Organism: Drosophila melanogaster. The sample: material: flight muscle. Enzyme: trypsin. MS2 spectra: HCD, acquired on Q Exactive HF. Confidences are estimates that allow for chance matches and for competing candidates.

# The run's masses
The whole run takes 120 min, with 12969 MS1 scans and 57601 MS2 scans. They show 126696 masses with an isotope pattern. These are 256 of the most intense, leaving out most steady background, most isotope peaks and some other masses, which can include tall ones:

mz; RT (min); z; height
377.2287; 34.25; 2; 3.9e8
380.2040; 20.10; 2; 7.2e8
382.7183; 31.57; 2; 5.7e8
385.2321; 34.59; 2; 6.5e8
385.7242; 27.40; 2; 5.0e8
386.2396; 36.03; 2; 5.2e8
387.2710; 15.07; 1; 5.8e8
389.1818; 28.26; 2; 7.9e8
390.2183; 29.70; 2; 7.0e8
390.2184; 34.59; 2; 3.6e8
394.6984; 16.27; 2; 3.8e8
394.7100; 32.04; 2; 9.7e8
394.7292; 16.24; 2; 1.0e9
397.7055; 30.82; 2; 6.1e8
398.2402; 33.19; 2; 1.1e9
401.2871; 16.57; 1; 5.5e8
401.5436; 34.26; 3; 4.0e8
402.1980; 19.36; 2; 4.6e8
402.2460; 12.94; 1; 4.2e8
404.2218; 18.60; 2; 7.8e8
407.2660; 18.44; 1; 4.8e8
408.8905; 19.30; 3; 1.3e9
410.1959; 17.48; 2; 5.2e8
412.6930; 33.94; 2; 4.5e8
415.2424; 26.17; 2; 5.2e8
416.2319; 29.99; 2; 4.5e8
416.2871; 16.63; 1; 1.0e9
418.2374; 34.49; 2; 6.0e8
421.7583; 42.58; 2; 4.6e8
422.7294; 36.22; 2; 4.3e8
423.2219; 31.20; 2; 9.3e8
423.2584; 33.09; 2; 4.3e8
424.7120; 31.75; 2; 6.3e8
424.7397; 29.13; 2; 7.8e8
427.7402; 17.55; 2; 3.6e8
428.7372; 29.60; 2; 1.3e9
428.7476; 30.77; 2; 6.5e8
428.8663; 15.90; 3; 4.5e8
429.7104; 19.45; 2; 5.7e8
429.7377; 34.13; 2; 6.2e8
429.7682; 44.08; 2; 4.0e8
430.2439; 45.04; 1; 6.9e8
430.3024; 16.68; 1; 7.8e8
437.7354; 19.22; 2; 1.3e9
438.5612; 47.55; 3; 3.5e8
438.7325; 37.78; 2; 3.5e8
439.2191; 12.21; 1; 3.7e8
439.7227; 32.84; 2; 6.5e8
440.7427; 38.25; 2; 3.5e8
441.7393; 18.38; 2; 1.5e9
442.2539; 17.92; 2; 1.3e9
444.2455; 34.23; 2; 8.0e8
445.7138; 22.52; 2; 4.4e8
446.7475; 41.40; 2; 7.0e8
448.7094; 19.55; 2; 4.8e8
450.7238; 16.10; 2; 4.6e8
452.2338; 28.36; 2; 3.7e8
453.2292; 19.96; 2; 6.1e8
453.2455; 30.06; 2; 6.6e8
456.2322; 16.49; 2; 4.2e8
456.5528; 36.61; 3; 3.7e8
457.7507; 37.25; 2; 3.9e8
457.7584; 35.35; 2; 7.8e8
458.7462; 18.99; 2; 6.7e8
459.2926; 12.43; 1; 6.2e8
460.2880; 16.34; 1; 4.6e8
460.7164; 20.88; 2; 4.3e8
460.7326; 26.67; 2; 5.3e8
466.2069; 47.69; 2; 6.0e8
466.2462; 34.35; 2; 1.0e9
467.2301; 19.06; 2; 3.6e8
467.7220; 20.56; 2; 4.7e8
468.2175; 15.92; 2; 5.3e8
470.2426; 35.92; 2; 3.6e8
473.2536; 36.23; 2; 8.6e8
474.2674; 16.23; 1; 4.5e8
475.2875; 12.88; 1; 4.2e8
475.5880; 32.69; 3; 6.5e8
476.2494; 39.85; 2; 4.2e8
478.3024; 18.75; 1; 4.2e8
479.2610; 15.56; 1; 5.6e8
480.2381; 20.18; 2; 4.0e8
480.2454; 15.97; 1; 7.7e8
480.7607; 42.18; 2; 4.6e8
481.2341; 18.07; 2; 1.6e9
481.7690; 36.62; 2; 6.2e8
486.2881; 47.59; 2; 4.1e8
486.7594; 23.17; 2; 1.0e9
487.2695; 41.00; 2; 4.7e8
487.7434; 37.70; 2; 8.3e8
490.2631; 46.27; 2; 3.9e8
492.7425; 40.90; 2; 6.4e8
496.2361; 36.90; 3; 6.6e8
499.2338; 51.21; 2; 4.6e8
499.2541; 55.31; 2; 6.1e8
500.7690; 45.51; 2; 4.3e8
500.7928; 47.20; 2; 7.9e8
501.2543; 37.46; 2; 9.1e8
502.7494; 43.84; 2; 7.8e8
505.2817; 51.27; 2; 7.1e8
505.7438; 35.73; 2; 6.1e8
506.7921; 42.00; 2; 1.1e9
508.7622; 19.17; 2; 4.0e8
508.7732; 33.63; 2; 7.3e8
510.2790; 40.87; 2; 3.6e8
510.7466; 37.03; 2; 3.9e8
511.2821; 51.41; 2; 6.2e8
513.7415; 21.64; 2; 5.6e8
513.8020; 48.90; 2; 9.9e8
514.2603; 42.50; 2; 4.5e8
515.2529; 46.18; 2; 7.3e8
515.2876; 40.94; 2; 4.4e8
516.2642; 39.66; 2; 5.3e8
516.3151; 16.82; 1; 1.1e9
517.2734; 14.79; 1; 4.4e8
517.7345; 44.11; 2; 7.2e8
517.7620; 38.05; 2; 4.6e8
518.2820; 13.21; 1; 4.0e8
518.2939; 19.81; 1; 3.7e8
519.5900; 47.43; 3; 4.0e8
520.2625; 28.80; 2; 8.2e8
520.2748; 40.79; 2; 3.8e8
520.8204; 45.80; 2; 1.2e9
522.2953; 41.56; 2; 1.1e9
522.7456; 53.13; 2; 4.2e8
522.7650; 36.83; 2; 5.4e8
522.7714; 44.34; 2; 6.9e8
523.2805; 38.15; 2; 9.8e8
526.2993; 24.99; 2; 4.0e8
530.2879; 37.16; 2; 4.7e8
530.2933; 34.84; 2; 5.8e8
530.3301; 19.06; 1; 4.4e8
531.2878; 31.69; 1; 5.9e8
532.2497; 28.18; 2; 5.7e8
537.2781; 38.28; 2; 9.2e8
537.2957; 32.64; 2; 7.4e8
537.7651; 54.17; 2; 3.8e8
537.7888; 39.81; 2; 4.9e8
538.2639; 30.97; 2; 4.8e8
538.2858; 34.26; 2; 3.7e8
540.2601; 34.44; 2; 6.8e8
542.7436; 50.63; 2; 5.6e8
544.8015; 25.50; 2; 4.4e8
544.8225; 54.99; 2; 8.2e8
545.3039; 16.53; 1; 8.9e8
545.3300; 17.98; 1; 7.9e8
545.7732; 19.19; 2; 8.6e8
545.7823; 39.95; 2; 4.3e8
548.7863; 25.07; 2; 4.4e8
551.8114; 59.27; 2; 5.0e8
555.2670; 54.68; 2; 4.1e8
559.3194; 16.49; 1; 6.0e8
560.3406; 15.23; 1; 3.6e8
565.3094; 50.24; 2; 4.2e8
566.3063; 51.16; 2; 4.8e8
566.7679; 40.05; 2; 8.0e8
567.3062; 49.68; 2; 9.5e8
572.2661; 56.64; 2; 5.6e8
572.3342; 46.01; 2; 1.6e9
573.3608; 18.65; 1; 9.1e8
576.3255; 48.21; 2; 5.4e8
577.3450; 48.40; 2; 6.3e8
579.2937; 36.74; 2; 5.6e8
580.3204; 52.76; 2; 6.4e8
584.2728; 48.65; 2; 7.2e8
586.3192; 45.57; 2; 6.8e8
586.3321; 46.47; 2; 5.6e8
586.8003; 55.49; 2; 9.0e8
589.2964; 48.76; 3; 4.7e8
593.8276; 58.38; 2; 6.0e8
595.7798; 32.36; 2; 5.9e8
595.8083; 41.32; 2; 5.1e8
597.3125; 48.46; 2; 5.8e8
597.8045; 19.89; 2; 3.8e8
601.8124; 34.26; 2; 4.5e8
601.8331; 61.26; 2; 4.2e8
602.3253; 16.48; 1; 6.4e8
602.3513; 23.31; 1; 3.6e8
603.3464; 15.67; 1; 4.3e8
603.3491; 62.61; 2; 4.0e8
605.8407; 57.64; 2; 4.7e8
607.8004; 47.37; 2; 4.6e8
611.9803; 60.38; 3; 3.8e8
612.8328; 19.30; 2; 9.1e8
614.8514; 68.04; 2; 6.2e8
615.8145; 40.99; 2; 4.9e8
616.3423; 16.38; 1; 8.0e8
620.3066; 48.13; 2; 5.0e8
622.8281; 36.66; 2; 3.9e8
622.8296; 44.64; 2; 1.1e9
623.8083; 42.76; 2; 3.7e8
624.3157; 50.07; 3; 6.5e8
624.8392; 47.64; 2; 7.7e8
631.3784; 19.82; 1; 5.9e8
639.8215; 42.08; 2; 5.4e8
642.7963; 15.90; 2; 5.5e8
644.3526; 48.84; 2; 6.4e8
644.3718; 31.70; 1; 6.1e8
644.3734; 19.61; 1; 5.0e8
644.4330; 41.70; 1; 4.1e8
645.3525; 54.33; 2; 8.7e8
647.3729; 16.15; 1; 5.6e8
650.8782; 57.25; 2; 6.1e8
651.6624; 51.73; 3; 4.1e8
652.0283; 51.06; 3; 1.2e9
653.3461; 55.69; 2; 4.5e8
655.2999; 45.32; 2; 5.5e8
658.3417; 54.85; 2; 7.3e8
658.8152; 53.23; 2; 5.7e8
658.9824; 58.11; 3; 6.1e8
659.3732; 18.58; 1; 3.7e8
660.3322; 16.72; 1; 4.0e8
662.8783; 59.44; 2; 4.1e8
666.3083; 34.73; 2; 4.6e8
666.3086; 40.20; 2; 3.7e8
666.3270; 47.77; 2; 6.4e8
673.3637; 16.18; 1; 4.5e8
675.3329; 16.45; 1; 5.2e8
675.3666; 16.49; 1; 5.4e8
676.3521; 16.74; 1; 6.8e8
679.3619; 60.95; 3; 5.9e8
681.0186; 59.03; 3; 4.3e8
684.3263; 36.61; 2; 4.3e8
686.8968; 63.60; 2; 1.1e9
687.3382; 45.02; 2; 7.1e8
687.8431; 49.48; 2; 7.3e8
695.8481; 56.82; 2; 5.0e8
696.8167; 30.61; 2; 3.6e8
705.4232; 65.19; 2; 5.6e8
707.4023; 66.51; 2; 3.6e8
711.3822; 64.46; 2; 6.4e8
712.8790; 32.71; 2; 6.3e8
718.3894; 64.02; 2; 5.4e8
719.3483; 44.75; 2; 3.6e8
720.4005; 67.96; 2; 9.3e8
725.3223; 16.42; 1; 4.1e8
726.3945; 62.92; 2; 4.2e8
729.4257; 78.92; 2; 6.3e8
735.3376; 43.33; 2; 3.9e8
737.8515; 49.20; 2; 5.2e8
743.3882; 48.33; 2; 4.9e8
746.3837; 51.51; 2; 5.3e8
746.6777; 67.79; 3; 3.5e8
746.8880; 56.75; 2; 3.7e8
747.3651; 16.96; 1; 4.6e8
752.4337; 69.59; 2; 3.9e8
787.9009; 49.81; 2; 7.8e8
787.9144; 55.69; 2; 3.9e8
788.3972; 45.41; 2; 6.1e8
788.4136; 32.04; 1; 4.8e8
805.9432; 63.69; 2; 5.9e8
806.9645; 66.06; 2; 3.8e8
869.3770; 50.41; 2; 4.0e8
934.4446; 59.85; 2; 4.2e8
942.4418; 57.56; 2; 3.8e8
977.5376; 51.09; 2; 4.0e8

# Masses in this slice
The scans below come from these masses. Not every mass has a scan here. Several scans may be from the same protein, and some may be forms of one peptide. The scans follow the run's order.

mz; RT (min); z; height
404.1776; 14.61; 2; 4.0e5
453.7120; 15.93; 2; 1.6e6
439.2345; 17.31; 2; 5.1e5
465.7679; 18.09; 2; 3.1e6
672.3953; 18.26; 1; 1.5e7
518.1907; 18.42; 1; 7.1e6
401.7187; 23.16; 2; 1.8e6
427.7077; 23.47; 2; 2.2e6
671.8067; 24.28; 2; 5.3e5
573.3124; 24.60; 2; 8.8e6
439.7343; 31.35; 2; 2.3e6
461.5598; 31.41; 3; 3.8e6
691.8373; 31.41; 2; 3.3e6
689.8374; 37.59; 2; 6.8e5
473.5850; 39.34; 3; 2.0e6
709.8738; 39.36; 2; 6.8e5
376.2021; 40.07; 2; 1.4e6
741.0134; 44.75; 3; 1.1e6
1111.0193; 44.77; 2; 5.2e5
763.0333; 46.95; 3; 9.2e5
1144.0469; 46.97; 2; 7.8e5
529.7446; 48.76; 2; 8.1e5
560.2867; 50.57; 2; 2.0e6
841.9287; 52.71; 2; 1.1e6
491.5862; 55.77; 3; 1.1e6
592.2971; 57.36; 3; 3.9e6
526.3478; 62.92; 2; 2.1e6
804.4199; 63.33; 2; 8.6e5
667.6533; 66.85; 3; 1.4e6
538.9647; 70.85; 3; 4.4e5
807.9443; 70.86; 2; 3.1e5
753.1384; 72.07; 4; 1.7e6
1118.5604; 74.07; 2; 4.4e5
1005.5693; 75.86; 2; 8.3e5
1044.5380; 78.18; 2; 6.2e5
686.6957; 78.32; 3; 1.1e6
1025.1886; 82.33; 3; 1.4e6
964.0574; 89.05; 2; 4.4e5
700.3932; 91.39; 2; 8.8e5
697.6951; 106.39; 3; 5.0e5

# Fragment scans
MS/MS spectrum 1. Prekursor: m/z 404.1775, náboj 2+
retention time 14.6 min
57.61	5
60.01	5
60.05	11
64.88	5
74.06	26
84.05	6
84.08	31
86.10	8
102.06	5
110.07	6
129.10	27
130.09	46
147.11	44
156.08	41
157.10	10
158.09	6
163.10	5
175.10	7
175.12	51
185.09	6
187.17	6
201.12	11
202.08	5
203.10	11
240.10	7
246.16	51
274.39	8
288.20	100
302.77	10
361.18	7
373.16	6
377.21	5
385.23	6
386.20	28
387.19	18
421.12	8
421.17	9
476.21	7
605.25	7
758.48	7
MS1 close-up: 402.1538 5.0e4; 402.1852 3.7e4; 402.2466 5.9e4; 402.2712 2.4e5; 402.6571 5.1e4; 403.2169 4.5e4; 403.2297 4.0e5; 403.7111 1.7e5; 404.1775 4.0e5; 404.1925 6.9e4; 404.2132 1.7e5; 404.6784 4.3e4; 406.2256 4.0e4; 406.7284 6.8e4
Suggested sequence: TTEDDAR (confidence 99%)
Protein: Stretchin-Mlck, isoform U (Strn-Mlck, A0A0B4KG35)
Annotated peaks: 175.12 = y1 | 246.16 = y2 | 74.06 = a1 | 203.10 = b2 | 605.25 = y5 | 175.10 = a2 | 476.21 = y4 | 361.18 = y3 | 84.05 = immonium E-H2O | 185.09 = b2-H2O | 158.09 = y1-NH3 | 102.06 = immonium E

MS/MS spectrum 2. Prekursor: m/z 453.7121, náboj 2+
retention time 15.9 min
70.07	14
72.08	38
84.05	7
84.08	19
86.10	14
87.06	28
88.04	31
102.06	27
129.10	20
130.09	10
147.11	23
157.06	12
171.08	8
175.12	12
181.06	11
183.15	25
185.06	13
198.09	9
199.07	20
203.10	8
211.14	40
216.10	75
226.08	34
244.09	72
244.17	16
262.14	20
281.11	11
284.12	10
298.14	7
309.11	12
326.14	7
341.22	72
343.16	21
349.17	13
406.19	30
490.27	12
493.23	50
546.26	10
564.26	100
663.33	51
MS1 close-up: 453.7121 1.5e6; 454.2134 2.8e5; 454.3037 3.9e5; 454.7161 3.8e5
Suggested sequence: NEVASGSDK (confidence 99%)
Protein: Adenylate kinase 1 (Ak1, Q8IQG9)
Annotated peaks: 564.26 = y6 | 216.10 = a2 | 244.09 = b2 | 663.33 = y7 | 493.23 = y5 | 72.08 = immonium V | 226.08 = b2-H2O | 88.04 = immonium D | 406.19 = y4 | 87.06 = a1 | 102.06 = immonium E | 147.11 = y1 | 343.16 = b3 | 262.14 = y2 | 129.10 = y1-H2O | 84.08 = immonium K-NH3 | 349.17 = y3 | 130.09 = y1-NH3 | 546.26 = y6-H2O | 84.05 = immonium E-H2O | 326.14 = b3-NH3

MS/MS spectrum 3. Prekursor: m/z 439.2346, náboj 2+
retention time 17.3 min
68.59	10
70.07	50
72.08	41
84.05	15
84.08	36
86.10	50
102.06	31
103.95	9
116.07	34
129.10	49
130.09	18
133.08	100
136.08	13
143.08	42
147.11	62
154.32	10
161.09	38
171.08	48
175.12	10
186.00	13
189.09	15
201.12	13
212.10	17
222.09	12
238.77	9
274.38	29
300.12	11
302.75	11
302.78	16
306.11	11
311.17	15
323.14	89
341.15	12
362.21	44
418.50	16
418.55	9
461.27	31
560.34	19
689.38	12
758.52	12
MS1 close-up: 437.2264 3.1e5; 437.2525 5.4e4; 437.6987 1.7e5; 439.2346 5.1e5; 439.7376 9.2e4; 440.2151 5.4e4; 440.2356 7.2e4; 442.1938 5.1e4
Suggested sequence: STEVVSQK (confidence 99%)
Protein: Stretchin-Mlck, isoform U (Strn-Mlck, A0A0B4KG35)
Annotated peaks: 147.11 = y1 | 129.10 = y1-H2O | 171.08 = b2-H2O | 362.21 = y3 | 72.08 = immonium V | 161.09 = a2 | 84.08 = immonium K-NH3 | 461.27 = y4 | 102.06 = immonium E | 560.34 = y5 | 130.09 = y1-NH3 | 189.09 = b2 | 84.05 = immonium E-H2O | 689.38 = y6 | 300.12 = b3-H2O

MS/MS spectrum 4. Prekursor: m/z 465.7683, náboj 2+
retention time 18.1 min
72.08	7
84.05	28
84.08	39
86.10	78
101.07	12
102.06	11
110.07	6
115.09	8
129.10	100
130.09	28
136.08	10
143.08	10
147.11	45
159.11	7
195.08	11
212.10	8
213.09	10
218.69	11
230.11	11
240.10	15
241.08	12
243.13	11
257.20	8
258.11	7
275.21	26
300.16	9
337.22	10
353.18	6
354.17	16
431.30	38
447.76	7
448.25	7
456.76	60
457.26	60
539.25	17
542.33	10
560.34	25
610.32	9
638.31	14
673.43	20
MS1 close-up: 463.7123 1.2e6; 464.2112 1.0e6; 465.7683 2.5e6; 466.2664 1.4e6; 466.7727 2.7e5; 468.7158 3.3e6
Suggested sequence: QELEGVKK (confidence 99%)
Protein: Uncharacterized protein, isoform A (CG5134, E1JGK8)
Annotated peaks: 129.10 = y1-H2O | 86.10 = immonium L/I | 457.26 = precursor-NH3²⁺ | 456.76 = precursor-H2O²⁺ | 147.11 = y1 | 84.08 = immonium K-NH3 | 431.30 = y4 | 84.05 = immonium E-H2O | 130.09 = y1-NH3 | 275.21 = y2 | 560.34 = y5 | 673.43 = y6 | 539.25 = b5-H2O | 354.17 = b3-NH3 | 240.10 = b2-H2O | 638.31 = b6-H2O | 101.07 = a1 | 241.08 = b2-NH3 | 230.11 = a2 | 243.13 = int. EL | 102.06 = immonium E | 542.33 = y5-H2O | 337.22 = y6²⁺ | 300.16 = int. LEG | 257.20 = y2-H2O | 258.11 = b2 | 72.08 = immonium V | 353.18 = b3-H2O

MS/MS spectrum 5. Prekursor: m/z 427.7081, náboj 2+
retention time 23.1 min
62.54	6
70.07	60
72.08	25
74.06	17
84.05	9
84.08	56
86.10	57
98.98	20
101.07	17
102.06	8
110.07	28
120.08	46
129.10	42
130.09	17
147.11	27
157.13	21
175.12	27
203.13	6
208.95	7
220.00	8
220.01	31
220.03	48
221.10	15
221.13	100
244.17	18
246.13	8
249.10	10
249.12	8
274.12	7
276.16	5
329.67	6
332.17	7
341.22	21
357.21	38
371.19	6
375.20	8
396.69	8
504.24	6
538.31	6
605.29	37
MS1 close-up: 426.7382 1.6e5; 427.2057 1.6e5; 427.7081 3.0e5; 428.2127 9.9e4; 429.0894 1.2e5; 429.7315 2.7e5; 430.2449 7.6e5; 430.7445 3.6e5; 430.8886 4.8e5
Suggested sequence: unidentified

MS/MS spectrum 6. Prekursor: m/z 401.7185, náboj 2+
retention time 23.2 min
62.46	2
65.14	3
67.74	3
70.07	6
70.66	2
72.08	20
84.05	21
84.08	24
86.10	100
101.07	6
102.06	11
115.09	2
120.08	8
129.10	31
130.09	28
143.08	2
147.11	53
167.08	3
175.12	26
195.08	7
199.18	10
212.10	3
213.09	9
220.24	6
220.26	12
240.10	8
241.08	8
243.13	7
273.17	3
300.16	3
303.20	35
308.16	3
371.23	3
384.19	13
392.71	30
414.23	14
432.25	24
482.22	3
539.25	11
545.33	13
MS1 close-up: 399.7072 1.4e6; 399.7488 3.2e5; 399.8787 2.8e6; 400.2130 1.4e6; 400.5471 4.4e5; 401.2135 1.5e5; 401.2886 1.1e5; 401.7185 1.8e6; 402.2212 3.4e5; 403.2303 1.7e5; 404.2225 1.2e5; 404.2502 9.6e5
Relative to scan 4, this peptide measures about 128.10 Da lighter. The peaks in common include that scan's y1. Shifted by that mass, divided by the ion's charge: that scan's y4 to 303.20 (y3 here), y5 to 432.25 (y4 here), y6 to 545.33 (y5 here), y6²⁺ to 273.17 (y5²⁺ here).
Suggested sequence: QELEGVK (confidence 98%)
Protein: Uncharacterized protein, isoform A (CG5134, E1JGK8)
Annotated peaks: 86.10 = immonium L/I | 147.11 = y1 | 303.20 = y3 | 129.10 = y1-H2O | 392.71 = precursor-H2O²⁺ | 130.09 = y1-NH3 | 432.25 = y4 | 84.08 = immonium K-NH3 | 84.05 = immonium E-H2O | 72.08 = immonium V | 414.23 = y4-H2O | 545.33 = y5 | 539.25 = b5-H2O | 102.06 = immonium E | 240.10 = b2-H2O | 241.08 = b2-NH3 | 243.13 = int. EL | 101.07 = a1 | 300.16 = int. LEG | 482.22 = b4-H2O | 273.17 = y5²⁺

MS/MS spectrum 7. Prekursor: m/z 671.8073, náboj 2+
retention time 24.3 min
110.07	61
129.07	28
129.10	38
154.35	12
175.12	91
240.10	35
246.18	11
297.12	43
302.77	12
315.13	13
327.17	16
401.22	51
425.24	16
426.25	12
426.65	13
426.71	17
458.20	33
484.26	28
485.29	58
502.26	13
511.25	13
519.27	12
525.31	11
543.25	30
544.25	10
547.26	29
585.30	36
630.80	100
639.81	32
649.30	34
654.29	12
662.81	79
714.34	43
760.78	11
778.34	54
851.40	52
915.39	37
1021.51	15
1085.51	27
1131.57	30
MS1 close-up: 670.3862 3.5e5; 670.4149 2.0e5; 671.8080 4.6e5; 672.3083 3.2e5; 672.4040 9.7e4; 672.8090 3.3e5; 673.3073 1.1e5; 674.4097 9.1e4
Suggested sequence: EQGLHEM[Oxidation]TPER (confidence 99%)
Protein: Uncharacterized protein, isoform A (CG5134, E1JGK8)
Annotated peaks: 175.12 = y1 | 662.81 = precursor-H2O²⁺ | 110.07 = immonium H | 778.34 = y6 | 851.40 = y7-CH4SO | 401.22 = y3 | 297.12 = b3-H2O | 714.34 = y6-CH4SO | 915.39 = y7 | 585.30 = y5-CH4SO | 240.10 = b2-H2O | 649.30 = y5 | 458.20 = y7²⁺ | 639.81 = precursor-CH4SO²⁺ | 543.25 = y9²⁺ | 547.26 = b5-H2O | 484.26 = y4-H2O | 1085.51 = y9 | 1021.51 = y9-CH4SO | 315.13 = b3 | 502.26 = y4

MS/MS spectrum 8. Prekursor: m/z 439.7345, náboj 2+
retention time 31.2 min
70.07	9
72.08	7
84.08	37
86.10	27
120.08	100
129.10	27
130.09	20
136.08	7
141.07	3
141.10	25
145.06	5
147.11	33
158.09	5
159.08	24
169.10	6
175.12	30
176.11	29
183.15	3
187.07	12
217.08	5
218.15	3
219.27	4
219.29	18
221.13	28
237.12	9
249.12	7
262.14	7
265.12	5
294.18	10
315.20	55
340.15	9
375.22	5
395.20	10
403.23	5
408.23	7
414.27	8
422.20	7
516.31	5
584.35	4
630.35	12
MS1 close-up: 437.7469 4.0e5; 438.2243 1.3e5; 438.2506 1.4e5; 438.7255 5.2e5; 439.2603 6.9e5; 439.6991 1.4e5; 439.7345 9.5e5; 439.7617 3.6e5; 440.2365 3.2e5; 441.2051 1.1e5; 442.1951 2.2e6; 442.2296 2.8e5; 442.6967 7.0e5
Suggested sequence: FTSEVPAK (confidence 99%)
Protein: Evolutionarily conserved signaling intermediate in Toll pathway, mitochondrial (ECSIT, Q9U6M0)
Annotated peaks: 120.08 = immonium F | 315.20 = y3 | 84.08 = immonium K-NH3 | 147.11 = y1 | 221.13 = a2 | 129.10 = y1-H2O | 141.10 = int. PA-CO | 130.09 = y1-NH3 | 630.35 = y6 | 70.07 = immonium P | 414.27 = y4 | 72.08 = immonium V | 249.12 = b2 | 169.10 = int. PA | 217.08 = int. SE | 218.15 = y2

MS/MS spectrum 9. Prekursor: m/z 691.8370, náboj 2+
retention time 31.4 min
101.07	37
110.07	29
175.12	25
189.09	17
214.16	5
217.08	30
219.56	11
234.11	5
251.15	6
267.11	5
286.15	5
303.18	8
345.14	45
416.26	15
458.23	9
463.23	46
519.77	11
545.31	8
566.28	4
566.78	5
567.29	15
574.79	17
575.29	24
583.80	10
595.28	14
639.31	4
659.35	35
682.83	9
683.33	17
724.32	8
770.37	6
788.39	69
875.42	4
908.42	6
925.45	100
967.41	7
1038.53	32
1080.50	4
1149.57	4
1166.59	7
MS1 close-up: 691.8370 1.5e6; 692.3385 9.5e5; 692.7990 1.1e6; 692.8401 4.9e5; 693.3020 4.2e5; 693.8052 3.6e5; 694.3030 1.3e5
Suggested sequence: SEQLHENELQR (confidence 99%)
Protein: Stretchin-Mlck, isoform U (Strn-Mlck, A0A0B4KG35)
Annotated peaks: 925.45 = y7 | 788.39 = y6 | 463.23 = y7²⁺ | 345.14 = b3 | 101.07 = immonium Q | 659.35 = y5 | 1038.53 = y8 | 217.08 = b2 | 110.07 = immonium H | 175.12 = y1 | 575.29 = y9-NH3²⁺ | 574.79 = y9-H2O²⁺ | 683.33 = precursor-NH3²⁺ | 189.09 = a2 | 416.26 = y3 | 567.29 = a5 | 595.28 = b5 | 519.77 = y8²⁺ | 583.80 = y9²⁺ | 682.83 = precursor-H2O²⁺ | 458.23 = b4 | 724.32 = b6 | 545.31 = y4 | 303.18 = y2 | 1166.59 = y9 | 967.41 = b8 | 251.15 = int. LH | 908.42 = y7-NH3 | 267.11 = int. HE | 286.15 = y2-NH3 | 1080.50 = b9 | 639.31 = y10-H2O²⁺ | 1149.57 = y9-NH3

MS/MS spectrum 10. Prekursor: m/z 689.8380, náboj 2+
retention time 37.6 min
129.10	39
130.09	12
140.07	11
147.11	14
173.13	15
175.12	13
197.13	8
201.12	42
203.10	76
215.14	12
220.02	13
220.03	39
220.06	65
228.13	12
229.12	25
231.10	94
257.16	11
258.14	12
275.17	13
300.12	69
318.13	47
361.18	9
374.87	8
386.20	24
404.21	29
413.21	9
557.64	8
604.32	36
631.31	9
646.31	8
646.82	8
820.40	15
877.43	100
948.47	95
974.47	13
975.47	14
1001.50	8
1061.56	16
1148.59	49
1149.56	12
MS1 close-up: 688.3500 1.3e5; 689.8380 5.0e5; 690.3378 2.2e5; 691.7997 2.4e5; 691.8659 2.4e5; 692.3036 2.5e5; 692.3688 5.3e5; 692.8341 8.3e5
Suggested sequence: TESLAGSESIEQK (confidence 99%)
Protein: Stretchin-Mlck, isoform U (Strn-Mlck, A0A0B4KG35)
Annotated peaks: 877.43 = y8 | 948.47 = y9 | 231.10 = b2 | 203.10 = a2 | 300.12 = b3-H2O | 1148.59 = y11 | 318.13 = b3 | 201.12 = int. SL | 129.10 = y1-H2O | 604.32 = y5 | 404.21 = y3 | 386.20 = y3-H2O | 1061.56 = y10 | 173.13 = int. SL-CO | 820.40 = y7 | 147.11 = y1 | 975.47 = b10 | 275.17 = y2 | 130.09 = y1-NH3 | 258.14 = y2-NH3 | 257.16 = y2-H2O | 413.21 = b4-H2O | 646.31 = b7

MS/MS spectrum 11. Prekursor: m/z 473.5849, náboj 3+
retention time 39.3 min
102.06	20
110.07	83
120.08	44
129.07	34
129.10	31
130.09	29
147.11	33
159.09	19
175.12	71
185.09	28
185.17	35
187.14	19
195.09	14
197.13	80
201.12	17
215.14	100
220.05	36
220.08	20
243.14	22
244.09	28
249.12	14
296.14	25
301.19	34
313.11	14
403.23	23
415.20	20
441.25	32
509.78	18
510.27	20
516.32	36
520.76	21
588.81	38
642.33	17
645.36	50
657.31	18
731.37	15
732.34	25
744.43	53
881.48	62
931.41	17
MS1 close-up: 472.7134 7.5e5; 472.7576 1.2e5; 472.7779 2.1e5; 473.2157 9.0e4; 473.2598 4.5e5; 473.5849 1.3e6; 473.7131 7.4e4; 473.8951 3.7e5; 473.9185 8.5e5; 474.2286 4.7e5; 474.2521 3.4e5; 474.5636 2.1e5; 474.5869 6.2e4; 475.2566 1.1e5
Suggested sequence: EITGHHVELLDR (confidence 99%)
Protein: Stretchin-Mlck, isoform U (Strn-Mlck, A0A0B4KG35)
Annotated peaks: 215.14 = a2 | 110.07 = immonium H | 175.12 = y1 | 881.48 = y7 | 744.43 = y6 | 645.36 = y5 | 588.81 = y10²⁺ | 516.32 = y4 | 441.25 = y7²⁺ | 296.14 = int. TGH | 403.23 = y3 | 243.14 = b2 | 102.06 = a1 | 657.31 = b6-H2O | 509.78 = y8²⁺ | 195.09 = int. GH

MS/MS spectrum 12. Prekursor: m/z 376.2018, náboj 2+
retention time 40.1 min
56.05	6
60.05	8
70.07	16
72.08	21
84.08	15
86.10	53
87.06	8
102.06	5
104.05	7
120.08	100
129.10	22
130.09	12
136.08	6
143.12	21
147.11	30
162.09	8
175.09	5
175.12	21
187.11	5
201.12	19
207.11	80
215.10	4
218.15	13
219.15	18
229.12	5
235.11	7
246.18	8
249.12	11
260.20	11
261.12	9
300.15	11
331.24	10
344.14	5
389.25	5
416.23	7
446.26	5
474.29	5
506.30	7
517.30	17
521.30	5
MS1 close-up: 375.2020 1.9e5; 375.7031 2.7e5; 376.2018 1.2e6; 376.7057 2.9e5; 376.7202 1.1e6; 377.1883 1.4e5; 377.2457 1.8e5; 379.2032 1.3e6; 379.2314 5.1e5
Suggested sequence: SFADLAK (confidence 99%)
Protein: Stretchin-Mlck, isoform U (Strn-Mlck, A0A0B4KG35)
Annotated peaks: 120.08 = immonium F | 207.11 = a2 | 86.10 = immonium L/I | 147.11 = y1 | 129.10 = y1-H2O | 201.12 = y2-NH3 | 517.30 = y5 | 84.08 = immonium K-NH3 | 218.15 = y2 | 130.09 = y1-NH3 | 300.15 = int. ADL | 331.24 = y3 | 60.05 = a1 | 235.11 = b2 | 229.12 = int. DL | 446.26 = y4

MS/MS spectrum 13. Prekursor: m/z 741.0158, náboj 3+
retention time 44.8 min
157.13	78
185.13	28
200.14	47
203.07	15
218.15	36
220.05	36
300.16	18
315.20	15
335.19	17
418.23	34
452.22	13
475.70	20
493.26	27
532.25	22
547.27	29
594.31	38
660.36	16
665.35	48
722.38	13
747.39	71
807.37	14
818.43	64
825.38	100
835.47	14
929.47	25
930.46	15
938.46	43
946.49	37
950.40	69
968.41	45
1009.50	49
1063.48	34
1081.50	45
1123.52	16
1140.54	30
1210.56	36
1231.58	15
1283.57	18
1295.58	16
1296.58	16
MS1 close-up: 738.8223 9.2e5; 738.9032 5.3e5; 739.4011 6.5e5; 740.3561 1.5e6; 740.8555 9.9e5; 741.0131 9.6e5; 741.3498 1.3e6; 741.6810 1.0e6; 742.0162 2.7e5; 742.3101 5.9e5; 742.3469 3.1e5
Suggested sequence: SVHQQDDGTIMAIC[Carbamidomethyl]ATGTSTK (confidence 99%)
Protein: Evolutionarily conserved signaling intermediate in Toll pathway, mitochondrial (ECSIT, Q9U6M0)
Annotated peaks: 825.38 = y8 | 950.40 = b9-H2O | 1009.50 = y10 | 665.35 = y7 | 968.41 = b9 | 1081.50 = b10 | 938.46 = y9 | 594.31 = y6 | 418.23 = y4-H2O | 1063.48 = b10-H2O | 1140.54 = y11 | 493.26 = y5 | 532.25 = b10-H2O²⁺ | 475.70 = b9-H2O²⁺ | 1283.57 = b12 | 335.19 = y3 | 1123.52 = y11-NH3 | 807.37 = y8-H2O
Probable second peptide in the scan: ALDSM[Oxidation]QASLEAEAK, 2+, precursor 740.35. Ions: 185.13 = b2 | 218.15 = y2 | 300.16 = b3 | 547.27 = y5 | 660.36 = y6 | 747.39 = y7 | 818.43 = y8 | 946.49 = y9 | 1295.58 = y12

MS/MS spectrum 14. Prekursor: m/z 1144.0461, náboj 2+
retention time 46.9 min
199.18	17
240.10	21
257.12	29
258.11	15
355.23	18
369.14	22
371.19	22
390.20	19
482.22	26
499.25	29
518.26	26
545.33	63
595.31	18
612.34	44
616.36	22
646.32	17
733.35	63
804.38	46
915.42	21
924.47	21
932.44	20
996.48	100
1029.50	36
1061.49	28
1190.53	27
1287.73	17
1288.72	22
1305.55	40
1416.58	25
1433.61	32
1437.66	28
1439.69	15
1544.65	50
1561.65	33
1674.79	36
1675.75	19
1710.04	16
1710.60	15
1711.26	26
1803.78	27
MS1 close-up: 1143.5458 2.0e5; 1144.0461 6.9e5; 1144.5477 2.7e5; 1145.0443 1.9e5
Suggested sequence: ILQQEIQQDEEQASQQQDK at M+1 (confidence 99%)
Protein: Stretchin-Mlck, isoform U (Strn-Mlck, A0A0B4KG35)
Annotated peaks: 733.35 = y6 | 1544.65 = y13-NH3 | 804.38 = y7 | 612.34 = b5 | 1305.55 = y11 | 1561.65 = y13 | 1433.61 = y12 | 257.12 = int. QQ | 499.25 = int. LQQE | 1061.49 = y9 | 1803.78 = y15 | 1190.53 = y10 | 518.26 = y4 | 1416.58 = y12-NH3 | 371.19 = int. QEI | 915.42 = y8-NH3 | 240.10 = int. QE-H2O | 932.44 = y8 | 390.20 = y3 | 595.31 = b5-NH3 | 355.23 = b3 | 646.32 = y5 | 199.18 = a2 | 258.11 = int. QE

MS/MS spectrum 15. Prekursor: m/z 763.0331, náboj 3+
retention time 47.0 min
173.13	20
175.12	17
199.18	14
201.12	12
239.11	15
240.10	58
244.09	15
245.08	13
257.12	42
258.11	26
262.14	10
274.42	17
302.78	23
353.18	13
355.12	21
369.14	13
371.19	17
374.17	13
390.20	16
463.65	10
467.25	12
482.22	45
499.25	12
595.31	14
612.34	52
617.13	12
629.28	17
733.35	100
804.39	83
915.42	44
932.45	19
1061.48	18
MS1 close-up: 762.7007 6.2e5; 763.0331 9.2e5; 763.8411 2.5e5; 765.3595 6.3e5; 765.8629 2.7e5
Suggested sequence: ILQQEIQQDEEQASQQQDK at M+1 (confidence 85%)
Protein: Stretchin-Mlck, isoform U (Strn-Mlck, A0A0B4KG35)
Annotated peaks: 733.35 = y6 | 804.39 = y7 | 240.10 = int. QE-H2O | 612.34 = b5 | 915.42 = y8-NH3 | 257.12 = int. QQ | 258.11 = int. QE | 932.45 = y8 | 1061.48 = y9 | 629.28 = y5-NH3 | 371.19 = int. QEI | 390.20 = y3 | 244.09 = int. QD | 595.31 = b5-NH3 | 199.18 = a2 | 353.18 = int. QEI-H2O | 245.08 = int. DE | 499.25 = int. LQQE | 262.14 = y2

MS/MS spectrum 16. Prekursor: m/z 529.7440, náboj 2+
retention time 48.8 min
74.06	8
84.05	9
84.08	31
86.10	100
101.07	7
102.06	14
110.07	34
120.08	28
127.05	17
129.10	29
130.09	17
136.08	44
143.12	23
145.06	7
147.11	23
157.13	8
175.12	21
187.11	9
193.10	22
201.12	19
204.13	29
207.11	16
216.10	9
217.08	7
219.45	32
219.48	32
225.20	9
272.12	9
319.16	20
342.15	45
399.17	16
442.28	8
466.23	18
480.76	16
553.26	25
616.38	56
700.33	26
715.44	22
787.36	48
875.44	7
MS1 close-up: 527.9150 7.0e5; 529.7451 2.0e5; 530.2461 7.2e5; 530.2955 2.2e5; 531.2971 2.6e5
Suggested sequence: GDVSFSFDGK (confidence 99%)
Protein: Stretchin-Mlck, isoform U (Strn-Mlck, A0A0B4KG35)
Annotated peaks: 787.36 = y7 | 84.08 = immonium K-NH3 | 204.13 = y2 | 129.10 = y1-H2O | 120.08 = immonium F | 700.33 = y6 | 553.26 = y5 | 147.11 = y1 | 319.16 = y3 | 466.23 = y4 | 130.09 = y1-NH3 | 187.11 = y2-NH3 | 272.12 = b3 | 145.06 = a2

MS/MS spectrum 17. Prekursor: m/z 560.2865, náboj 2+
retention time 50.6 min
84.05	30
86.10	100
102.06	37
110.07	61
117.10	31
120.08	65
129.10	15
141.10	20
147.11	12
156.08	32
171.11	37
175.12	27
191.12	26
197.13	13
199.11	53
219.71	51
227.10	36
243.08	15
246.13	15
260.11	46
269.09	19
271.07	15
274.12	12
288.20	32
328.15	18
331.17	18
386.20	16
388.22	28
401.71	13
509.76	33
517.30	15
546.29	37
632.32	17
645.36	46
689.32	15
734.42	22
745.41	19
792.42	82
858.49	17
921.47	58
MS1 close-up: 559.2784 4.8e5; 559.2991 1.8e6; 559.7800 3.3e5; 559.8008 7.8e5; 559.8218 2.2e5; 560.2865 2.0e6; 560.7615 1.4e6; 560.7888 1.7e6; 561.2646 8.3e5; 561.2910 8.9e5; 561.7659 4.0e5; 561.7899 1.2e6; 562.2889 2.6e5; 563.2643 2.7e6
Suggested sequence: TPEFVEELR (confidence 99%)
Protein: Stretchin-Mlck, isoform U (Strn-Mlck, A0A0B4KG35)
Annotated peaks: 86.10 = immonium L/I | 792.42 = y6 | 120.08 = immonium F | 921.47 = y7 | 199.11 = b2 | 645.36 = y5 | 102.06 = immonium E | 546.29 = y4 | 171.11 = a2 | 227.10 = int. PE | 509.76 = y8²⁺ | 288.20 = y2 | 84.05 = immonium E-H2O | 175.12 = y1 | 328.15 = b3

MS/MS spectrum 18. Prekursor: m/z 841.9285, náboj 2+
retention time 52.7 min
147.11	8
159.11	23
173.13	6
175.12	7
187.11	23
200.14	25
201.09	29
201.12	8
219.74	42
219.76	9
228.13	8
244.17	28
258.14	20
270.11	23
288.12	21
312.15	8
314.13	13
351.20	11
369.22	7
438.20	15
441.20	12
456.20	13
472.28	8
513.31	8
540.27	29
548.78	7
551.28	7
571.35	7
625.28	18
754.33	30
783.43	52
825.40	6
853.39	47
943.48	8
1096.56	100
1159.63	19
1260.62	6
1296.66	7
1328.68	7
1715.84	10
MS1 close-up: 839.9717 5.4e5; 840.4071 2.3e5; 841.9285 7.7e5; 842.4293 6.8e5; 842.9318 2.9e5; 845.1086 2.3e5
Suggested sequence: SVAESLPTDPDVEVPK (confidence 99%)
Protein: Stretchin-Mlck, isoform U (Strn-Mlck, A0A0B4KG35)
Annotated peaks: 1096.56 = y10 | 783.43 = y7 | 201.09 = int. AE | 540.27 = y10-NH3²⁺ | 244.17 = y2 | 270.11 = int. AES-H2O | 159.11 = a2 | 187.11 = b2 | 288.12 = int. AES | 258.14 = b3 | 625.28 = int. PTDPDV | 314.13 = int. PTD | 456.20 = b5-H2O | 312.15 = int. PDV | 147.11 = y1 | 201.12 = int. SL | 472.28 = y4 | 571.35 = y5 | 548.78 = y10²⁺ | 1296.66 = y12 | 173.13 = int. SL-CO

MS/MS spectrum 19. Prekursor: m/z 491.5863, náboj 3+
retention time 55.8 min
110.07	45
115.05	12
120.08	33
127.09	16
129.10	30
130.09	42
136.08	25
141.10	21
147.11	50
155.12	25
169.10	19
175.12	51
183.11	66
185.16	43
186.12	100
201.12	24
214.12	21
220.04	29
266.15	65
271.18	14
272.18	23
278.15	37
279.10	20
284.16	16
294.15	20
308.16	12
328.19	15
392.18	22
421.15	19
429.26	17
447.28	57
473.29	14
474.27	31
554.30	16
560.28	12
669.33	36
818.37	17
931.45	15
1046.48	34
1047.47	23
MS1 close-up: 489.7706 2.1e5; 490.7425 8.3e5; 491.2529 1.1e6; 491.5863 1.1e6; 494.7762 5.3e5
Suggested sequence: NVVIDIEEHEFK at M+1 (confidence 99%)
Protein: Stretchin-Mlck, isoform U (Strn-Mlck, A0A0B4KG35)
Annotated peaks: 186.12 = a2 | 147.11 = y1 | 110.07 = immonium H | 130.09 = y1-NH3 | 1046.48 = y8 | 120.08 = immonium F | 129.10 = y1-H2O | 214.12 = b2 | 818.37 = y6 | 931.45 = y7 | 328.19 = int. VID | 560.28 = y4

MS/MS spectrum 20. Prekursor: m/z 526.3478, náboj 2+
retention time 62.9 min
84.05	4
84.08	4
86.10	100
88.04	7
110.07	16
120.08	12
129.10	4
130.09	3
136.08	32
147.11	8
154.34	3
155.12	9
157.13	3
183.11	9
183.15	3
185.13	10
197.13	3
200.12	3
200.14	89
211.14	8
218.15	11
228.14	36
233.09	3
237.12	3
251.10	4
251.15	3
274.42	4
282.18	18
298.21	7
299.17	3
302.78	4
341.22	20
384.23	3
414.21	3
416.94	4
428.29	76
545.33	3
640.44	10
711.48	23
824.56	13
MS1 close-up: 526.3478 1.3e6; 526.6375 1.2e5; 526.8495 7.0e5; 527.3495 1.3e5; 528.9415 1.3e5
Suggested sequence: NLIALVPLAK (confidence 99%)
Protein: Stretchin-Mlck, isoform U (Strn-Mlck, A0A0B4KG35)
Annotated peaks: 86.10 = immonium L/I | 200.14 = a2 | 428.29 = y4 | 228.14 = b2 | 711.48 = y7 | 341.22 = b3 | 282.18 = int. PLA | 824.56 = y8 | 218.15 = y2 | 640.44 = y6 | 185.13 = int. IA | 147.11 = y1 | 211.14 = int. PL | 298.21 = int. LIA | 129.10 = y1-H2O | 84.08 = immonium K-NH3 | 197.13 = int. VP | 183.15 = int. PL-CO | 130.09 = y1-NH3 | 157.13 = int. IA-CO

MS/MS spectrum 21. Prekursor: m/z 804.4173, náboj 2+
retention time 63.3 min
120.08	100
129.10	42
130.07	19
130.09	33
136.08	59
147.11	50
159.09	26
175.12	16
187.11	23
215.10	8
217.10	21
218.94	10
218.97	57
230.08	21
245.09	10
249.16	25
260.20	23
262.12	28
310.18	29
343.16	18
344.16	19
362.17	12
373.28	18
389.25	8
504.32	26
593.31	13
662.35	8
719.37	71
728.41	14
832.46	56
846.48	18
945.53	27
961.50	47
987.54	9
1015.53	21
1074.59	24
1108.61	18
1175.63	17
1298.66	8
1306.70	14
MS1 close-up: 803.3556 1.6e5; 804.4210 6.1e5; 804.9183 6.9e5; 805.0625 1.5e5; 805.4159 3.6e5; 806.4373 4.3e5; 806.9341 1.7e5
Suggested sequence: DVSPTYILGSADTLR (confidence 99%)
Protein: Integrin alpha-PS3 (scb, O44386)
Annotated peaks: 719.37 = y7 | 136.08 = immonium Y | 832.46 = y8 | 945.53 = y9 | 187.11 = a2 | 344.16 = int. PTY-H2O | 1108.61 = y10 | 175.12 = y1 | 1306.70 = y12 | 362.17 = int. PTY | 389.25 = y3 | 662.35 = y6 | 215.10 = b2

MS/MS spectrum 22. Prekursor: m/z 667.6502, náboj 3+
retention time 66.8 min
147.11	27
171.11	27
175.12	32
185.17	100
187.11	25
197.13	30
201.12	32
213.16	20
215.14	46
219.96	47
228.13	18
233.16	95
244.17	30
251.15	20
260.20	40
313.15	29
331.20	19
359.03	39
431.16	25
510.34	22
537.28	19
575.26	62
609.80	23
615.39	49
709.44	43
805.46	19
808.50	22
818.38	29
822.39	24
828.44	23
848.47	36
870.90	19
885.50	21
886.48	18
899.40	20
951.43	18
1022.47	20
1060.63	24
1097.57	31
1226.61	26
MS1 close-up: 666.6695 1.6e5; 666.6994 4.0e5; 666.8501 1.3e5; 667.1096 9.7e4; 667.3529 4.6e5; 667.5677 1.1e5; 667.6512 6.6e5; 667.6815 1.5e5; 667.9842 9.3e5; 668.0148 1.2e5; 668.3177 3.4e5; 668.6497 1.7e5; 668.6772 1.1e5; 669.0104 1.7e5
Suggested sequence: FIPTNMFQAEFMHYPK (confidence 90%)
Protein: Evolutionarily conserved signaling intermediate in Toll pathway, mitochondrial (ECSIT, Q9U6M0)
Annotated peaks: 233.16 = a2 | 244.17 = y2 | 147.11 = y1 | 822.39 = y6 | 1022.47 = y8 | 870.90 = y14²⁺ | 951.43 = y7

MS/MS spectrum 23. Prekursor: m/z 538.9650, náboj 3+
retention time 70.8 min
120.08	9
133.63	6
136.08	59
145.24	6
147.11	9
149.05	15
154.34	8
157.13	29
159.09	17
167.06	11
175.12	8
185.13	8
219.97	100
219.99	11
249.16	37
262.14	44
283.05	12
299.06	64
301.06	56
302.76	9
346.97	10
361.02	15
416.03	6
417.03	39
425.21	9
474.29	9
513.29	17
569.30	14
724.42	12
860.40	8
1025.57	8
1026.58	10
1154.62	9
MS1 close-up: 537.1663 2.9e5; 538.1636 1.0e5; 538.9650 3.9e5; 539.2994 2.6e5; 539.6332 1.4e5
Suggested sequence: ALYIEGPFHIWLR (confidence 99%)
Protein: Evolutionarily conserved signaling intermediate in Toll pathway, mitochondrial (ECSIT, Q9U6M0)
Annotated peaks: 136.08 = immonium Y | 157.13 = a2 | 513.29 = y8²⁺ | 159.09 = immonium W | 569.30 = y9-NH3²⁺ | 724.42 = y5 | 1026.58 = y8 M+1 | 120.08 = immonium F | 1154.62 = y9 | 474.29 = y3 | 185.13 = b2 | 1025.57 = y8 | 175.12 = y1

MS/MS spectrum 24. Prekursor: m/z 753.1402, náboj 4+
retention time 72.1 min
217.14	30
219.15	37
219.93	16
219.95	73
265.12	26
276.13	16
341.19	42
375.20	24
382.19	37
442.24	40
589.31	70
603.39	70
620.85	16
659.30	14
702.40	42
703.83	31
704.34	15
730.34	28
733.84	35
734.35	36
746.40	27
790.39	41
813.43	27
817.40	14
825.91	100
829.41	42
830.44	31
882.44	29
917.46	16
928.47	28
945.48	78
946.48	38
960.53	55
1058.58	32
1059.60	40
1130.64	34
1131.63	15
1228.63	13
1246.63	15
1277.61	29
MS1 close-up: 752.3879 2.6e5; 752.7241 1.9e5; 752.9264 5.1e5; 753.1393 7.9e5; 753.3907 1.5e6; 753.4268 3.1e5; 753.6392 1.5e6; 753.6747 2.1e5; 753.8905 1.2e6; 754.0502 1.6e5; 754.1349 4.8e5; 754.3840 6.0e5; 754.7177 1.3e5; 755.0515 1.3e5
Suggested sequence: MLHNYAVGEVTHNLALSTLDQLFTHGK (confidence 99%)
Protein: Uroporphyrinogen-III synthase (Uros1, Q9W3B3)
Annotated peaks: 825.91 = b15²⁺ | 945.48 = y8 | 589.31 = y5 | 829.41 = b7 | 702.40 = y6 | 341.19 = y3 | 790.39 = b14²⁺ | 442.24 = y4 | 382.19 = b3 | 734.35 = b13²⁺ M+1 | 733.84 = b13²⁺ | 1058.58 = y9 | 830.44 = y7 | 217.14 = a2 | 882.44 = b16²⁺ | 730.34 = b6 | 928.47 = y8-NH3 | 813.43 = y7-NH3 | 917.46 = b17-NH3²⁺ | 1246.63 = y11 | 659.30 = b5 | 817.40 = b15-NH3²⁺ | 1228.63 = y11-H2O

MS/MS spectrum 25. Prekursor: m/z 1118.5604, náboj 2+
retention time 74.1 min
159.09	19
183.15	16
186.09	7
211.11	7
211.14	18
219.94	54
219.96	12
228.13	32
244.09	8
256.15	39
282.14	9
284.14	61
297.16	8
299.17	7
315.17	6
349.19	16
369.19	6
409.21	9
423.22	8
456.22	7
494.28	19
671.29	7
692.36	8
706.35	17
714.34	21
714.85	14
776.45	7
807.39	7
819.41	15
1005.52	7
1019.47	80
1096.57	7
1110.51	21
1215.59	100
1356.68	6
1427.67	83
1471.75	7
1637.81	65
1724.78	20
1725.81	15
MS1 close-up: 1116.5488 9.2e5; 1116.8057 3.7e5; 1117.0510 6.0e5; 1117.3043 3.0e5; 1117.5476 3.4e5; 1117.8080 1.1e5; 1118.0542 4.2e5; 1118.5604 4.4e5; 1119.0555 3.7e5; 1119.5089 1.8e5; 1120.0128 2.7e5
Suggested sequence: NLSPWPLPDPVPDDTLEMAK at M+1 (confidence 90%)
Protein: Evolutionarily conserved signaling intermediate in Toll pathway, mitochondrial (ECSIT, Q9U6M0)
Annotated peaks: 1215.59 = y11 | 1427.67 = y13 | 1019.47 = y9 | 1637.81 = y15 | 284.14 = int. PW | 256.15 = int. PW-CO | 228.13 = b2 | 714.34 = y13²⁺ | 494.28 = int. PWPL | 159.09 = immonium W | 211.14 = int. PL | 183.15 = int. PL-CO | 349.19 = y3 | 819.41 = y15²⁺ | 409.21 = int. PDPV | 423.22 = int. PLPD | 297.16 = b3-H2O | 692.36 = y6 | 211.11 = b2-NH3 | 671.29 = int. PDDTLE | 807.39 = y7 | 315.17 = b3

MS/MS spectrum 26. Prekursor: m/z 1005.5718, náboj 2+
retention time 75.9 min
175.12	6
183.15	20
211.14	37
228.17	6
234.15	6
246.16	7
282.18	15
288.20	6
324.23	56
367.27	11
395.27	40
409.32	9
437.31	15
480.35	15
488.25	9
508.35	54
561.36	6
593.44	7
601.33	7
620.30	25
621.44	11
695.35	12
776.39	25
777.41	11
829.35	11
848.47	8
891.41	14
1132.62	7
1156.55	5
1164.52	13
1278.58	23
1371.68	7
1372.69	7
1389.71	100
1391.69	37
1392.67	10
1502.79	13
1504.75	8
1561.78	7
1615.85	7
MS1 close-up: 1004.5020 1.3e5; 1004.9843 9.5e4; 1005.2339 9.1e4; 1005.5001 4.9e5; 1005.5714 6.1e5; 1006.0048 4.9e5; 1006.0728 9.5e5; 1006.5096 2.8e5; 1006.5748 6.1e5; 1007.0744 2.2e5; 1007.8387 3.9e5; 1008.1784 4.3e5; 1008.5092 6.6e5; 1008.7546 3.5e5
Suggested sequence: ALPLLLPC[Carbamidomethyl]GNLATDTLLSK (confidence 90%)
Protein: Uroporphyrinogen-III synthase (Uros1, Q9W3B3)
Annotated peaks: 1389.71 = y13 | 324.23 = int. LPL | 508.35 = b5 | 395.27 = b4 | 211.14 = int. LP | 183.15 = int. LP-CO | 480.35 = a5 | 282.18 = b3 | 437.31 = int. LPLL | 1502.79 = y14 | 695.35 = y13²⁺ | 621.44 = b6 | 367.27 = a4 | 848.47 = y8 | 1372.69 = y13-NH3 | 1132.62 = y11 | 593.44 = a6 | 1371.68 = y13-H2O | 1615.85 = y15 | 561.36 = y5 | 234.15 = y2

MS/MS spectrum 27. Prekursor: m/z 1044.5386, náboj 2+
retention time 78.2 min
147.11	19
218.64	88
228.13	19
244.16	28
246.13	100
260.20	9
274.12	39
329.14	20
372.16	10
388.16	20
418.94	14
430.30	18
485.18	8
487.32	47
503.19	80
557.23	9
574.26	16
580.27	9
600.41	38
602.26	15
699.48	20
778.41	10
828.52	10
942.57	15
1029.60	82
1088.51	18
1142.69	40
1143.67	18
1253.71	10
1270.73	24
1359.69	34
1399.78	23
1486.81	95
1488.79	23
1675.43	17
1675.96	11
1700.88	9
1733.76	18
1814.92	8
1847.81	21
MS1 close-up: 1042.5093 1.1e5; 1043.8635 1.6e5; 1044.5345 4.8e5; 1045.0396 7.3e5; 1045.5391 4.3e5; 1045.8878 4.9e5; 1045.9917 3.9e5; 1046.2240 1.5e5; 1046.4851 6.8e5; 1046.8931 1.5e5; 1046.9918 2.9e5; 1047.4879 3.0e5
Suggested sequence: C[Carbamidomethyl]INDVSEQISNEVLGGLLK (confidence 99%)
Protein: Stretchin-Mlck, isoform U (Strn-Mlck, A0A0B4KG35)
Annotated peaks: 246.13 = a2 | 1486.81 = y14 | 1029.60 = y10 | 503.19 = b4 | 487.32 = y5 | 1142.69 = y11 | 274.12 = b2 | 600.41 = y6 | 1270.73 = y12 | 1399.78 = y13 | 388.16 = b3 | 329.14 = int. NDV | 699.48 = y7 | 228.13 = int. IN | 147.11 = y1 | 430.30 = y4 | 574.26 = a5 | 602.26 = b5 | 942.57 = y9 | 1253.71 = y12-NH3 | 828.52 = y8 | 1700.88 = y16 | 260.20 = y2 | 485.18 = b4-H2O

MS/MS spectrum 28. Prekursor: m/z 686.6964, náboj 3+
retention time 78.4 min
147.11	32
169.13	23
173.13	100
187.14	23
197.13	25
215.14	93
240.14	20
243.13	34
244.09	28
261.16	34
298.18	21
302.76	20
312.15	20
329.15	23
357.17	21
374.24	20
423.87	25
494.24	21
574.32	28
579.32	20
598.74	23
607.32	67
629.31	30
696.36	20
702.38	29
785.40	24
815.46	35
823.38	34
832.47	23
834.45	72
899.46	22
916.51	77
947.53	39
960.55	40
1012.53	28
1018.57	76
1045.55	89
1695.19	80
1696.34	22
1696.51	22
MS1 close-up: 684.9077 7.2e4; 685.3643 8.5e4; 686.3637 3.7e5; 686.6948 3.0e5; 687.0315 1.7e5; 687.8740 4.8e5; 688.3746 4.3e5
Suggested sequence: VSLEEAVGNIETLQEALNK at M+1 (confidence 99%)
Protein: Stretchin-Mlck, isoform U (Strn-Mlck, A0A0B4KG35)
Annotated peaks: 1045.55 = y9 | 916.51 = y8 | 815.46 = y7 | 261.16 = y2 | 147.11 = y1 | 629.31 = b6 | 702.38 = y6 | 574.32 = y5 | 1012.53 = b10 | 785.40 = b8 | 329.15 = int. QEA | 899.46 = b9 | 357.17 = int. NIE | 374.24 = y3

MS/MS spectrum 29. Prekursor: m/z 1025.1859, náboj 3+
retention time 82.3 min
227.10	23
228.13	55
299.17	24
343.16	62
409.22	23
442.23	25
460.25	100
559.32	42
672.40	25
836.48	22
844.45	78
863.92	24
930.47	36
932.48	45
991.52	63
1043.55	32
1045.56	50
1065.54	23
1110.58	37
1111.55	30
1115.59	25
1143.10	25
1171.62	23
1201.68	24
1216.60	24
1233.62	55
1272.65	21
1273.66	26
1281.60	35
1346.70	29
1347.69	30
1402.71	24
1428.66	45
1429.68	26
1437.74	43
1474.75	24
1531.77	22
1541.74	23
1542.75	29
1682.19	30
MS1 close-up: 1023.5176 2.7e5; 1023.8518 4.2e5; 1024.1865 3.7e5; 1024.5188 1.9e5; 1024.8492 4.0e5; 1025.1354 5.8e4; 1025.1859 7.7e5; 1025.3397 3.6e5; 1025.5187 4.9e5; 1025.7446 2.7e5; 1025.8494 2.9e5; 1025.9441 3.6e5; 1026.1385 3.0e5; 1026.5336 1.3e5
Suggested sequence: ALHSPESLTESEFINALNQFGDIVGQQK at M+1 (confidence 90%)
Protein: Stretchin-Mlck, isoform U (Strn-Mlck, A0A0B4KG35)
Annotated peaks: 460.25 = y4 | 844.45 = y8 | 991.52 = y9 | 228.13 = int. IN | 1233.62 = y11 | 1428.66 = b13 | 559.32 = y5 | 1281.60 = b12 | 1347.69 = y12 M+1 | 1542.75 = b14 M+1 | 1346.70 = y12 | 672.40 = y6 | 1216.60 = y11-NH3 | 863.92 = b16²⁺ | 299.17 = int. INA | 409.22 = b4 | 1541.74 = b14 | 1065.54 = b10 | 227.10 = int. PE | 1531.77 = y14

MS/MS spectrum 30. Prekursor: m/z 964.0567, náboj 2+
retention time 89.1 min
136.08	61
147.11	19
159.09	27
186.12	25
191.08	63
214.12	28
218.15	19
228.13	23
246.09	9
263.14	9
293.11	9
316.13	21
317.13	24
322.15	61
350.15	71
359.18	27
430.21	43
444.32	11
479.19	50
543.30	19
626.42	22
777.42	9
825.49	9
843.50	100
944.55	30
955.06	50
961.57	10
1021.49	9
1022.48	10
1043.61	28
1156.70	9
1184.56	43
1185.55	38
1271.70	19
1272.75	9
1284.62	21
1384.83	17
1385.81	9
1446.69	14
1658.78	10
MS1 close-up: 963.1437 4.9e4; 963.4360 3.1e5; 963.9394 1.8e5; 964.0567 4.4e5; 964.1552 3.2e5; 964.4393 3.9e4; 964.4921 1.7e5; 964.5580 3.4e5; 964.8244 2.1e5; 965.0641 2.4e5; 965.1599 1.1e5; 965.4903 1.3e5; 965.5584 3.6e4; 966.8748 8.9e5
Suggested sequence: INMAILDIVTPPLFELK (confidence 99%)
Protein: Stretchin-Mlck, isoform U (Strn-Mlck, A0A0B4KG35)
Annotated peaks: 843.50 = y7 | 955.06 = precursor-H2O²⁺ | 430.21 = b4 | 944.55 = y8 | 1043.61 = y9 | 359.18 = b3 | 317.13 = int. NMA | 228.13 = b2 | 543.30 = b5 | 147.11 = y1 | 1156.70 = y10 | 825.49 = y7-H2O
Probable second peptide in the scan: YWEYVYEDSMDLIAK, 2+, precursor 962.94. Ions: 218.15 = y2 | 350.15 = b2 | 444.32 = y4 | 479.19 = b3 | 777.42 = y7 | 1021.49 = y9 | 1446.69 = y12

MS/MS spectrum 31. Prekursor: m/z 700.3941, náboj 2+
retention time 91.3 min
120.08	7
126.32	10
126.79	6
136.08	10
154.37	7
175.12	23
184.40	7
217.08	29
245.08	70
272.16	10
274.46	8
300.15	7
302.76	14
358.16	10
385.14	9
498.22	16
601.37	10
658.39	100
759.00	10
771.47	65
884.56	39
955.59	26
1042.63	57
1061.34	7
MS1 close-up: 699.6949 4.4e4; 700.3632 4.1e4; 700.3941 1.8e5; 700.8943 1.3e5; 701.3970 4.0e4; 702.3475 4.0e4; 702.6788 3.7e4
Suggested sequence: DELSALIGAILER (confidence 99%)
Protein: Stretchin-Mlck, isoform U (Strn-Mlck, A0A0B4KG35)
Annotated peaks: 658.39 = y6 | 245.08 = b2 | 771.47 = y7 | 1042.63 = y10 | 884.56 = y8 | 217.08 = a2 | 955.59 = y9 | 175.12 = y1 | 498.22 = b5-H2O | 601.37 = y5 | 272.16 = int. LSA | 358.16 = b3

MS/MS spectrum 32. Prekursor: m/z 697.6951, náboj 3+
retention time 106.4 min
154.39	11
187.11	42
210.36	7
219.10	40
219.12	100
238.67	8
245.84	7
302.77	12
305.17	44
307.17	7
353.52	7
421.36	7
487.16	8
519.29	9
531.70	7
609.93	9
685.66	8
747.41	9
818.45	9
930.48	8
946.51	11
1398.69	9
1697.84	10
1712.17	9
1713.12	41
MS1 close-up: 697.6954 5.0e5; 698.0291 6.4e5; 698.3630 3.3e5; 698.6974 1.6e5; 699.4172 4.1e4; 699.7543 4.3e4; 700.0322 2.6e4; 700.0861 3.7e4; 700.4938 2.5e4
Suggested sequence: DVDDIFLEVVQAIDC[Carbamidomethyl]VLK (confidence 60%)
Protein: Adenylate kinase 1 (Ak1, Q8IQG9), if the peptide is right
Annotated peaks: 187.11 = a2 | 946.51 = y8 | 747.41 = y6 | 818.45 = y7 | 519.29 = y4 | 930.48 = y16-NH3²⁺

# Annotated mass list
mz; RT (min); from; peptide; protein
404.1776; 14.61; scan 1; TTEDDAR; Strn-Mlck
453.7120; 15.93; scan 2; NEVASGSDK; Ak1
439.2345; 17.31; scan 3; STEVVSQK; Strn-Mlck
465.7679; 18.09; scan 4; QELEGVKK; Uncharacterized protein, isoform A (E1JGK8)
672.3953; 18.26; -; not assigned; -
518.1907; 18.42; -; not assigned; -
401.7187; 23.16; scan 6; QELEGVK; Uncharacterized protein, isoform A (E1JGK8)
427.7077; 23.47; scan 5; not assigned; -
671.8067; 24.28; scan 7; EQGLHEM[Oxidation]TPER; Uncharacterized protein, isoform A (E1JGK8)
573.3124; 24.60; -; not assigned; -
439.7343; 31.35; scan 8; FTSEVPAK; ECSIT
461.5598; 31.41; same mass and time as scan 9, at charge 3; SEQLHENELQR; Strn-Mlck
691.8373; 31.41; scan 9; SEQLHENELQR; Strn-Mlck
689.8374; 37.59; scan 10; TESLAGSESIEQK; Strn-Mlck
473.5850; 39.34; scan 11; EITGHHVELLDR; Strn-Mlck
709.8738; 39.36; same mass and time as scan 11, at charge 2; EITGHHVELLDR; Strn-Mlck
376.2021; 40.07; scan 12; SFADLAK; Strn-Mlck
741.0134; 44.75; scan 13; SVHQQDDGTIMAIC[Carbamidomethyl]ATGTSTK; ECSIT
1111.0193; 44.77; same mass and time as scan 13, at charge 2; SVHQQDDGTIMAIC[Carbamidomethyl]ATGTSTK; ECSIT
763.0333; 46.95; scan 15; ILQQEIQQDEEQASQQQDK at M+1; Strn-Mlck
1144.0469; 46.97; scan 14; ILQQEIQQDEEQASQQQDK at M+1; Strn-Mlck
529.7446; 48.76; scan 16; GDVSFSFDGK; Strn-Mlck
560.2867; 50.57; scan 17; TPEFVEELR; Strn-Mlck
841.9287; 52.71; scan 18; SVAESLPTDPDVEVPK; Strn-Mlck
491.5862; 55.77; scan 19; NVVIDIEEHEFK at M+1; Strn-Mlck
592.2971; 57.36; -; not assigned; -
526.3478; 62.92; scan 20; NLIALVPLAK; Strn-Mlck
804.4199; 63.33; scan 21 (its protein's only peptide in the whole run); DVSPTYILGSADTLR; scb (rests on one peptide)
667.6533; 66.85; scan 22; FIPTNMFQAEFMHYPK; ECSIT
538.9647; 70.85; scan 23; ALYIEGPFHIWLR; ECSIT
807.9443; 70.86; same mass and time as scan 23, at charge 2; ALYIEGPFHIWLR; ECSIT
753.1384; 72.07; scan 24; MLHNYAVGEVTHNLALSTLDQLFTHGK; Uros1
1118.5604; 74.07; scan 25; NLSPWPLPDPVPDDTLEMAK at M+1; ECSIT
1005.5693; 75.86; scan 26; ALPLLLPC[Carbamidomethyl]GNLATDTLLSK; Uros1
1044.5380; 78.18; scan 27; C[Carbamidomethyl]INDVSEQISNEVLGGLLK; Strn-Mlck
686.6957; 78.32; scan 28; VSLEEAVGNIETLQEALNK at M+1; Strn-Mlck
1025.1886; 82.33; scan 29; ALHSPESLTESEFINALNQFGDIVGQQK at M+1; Strn-Mlck
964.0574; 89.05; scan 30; INMAILDIVTPPLFELK; Strn-Mlck
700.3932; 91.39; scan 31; DELSALIGAILER; Strn-Mlck
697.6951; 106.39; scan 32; DVDDIFLEVVQAIDC[Carbamidomethyl]VLK (uncertain); Ak1, if the peptide is right

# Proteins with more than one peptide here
- Scans 1, 3, 9, 10, 11, 12, 14, 15, 16, 17, 18, 19, 20, 27, 28, 29, 30 and 31: 17 peptides of Stretchin-Mlck, isoform U (Strn-Mlck, A0A0B4KG35). These scans cover residues 234-242, 727-737, 766-775, 981-987, 1019-1028, 1287-1316, 1422-1446, 1514-1544, 1557-1575, 1634-1668, 1712-1727, 2090-2108 and 2367-2374 of its 8255 residues.
- Scans 4, 6 and 7: 3 peptides of Uncharacterized protein, isoform A (CG5134, E1JGK8). These scans cover residues 46-56 and 70-77 of its 85 residues.
- Scans 8, 13, 22, 23 and 25: 5 peptides of Evolutionarily conserved signaling intermediate in Toll pathway, mitochondrial (ECSIT, Q9U6M0). These scans cover residues 121-136, 189-208, 260-272, 327-347 and 374-381 of its 409 residues.
- Scans 24 and 26: 2 peptides of Uroporphyrinogen-III synthase (Uros1, Q9W3B3). These scans cover residues 87-113 and 134-152 of its 277 residues.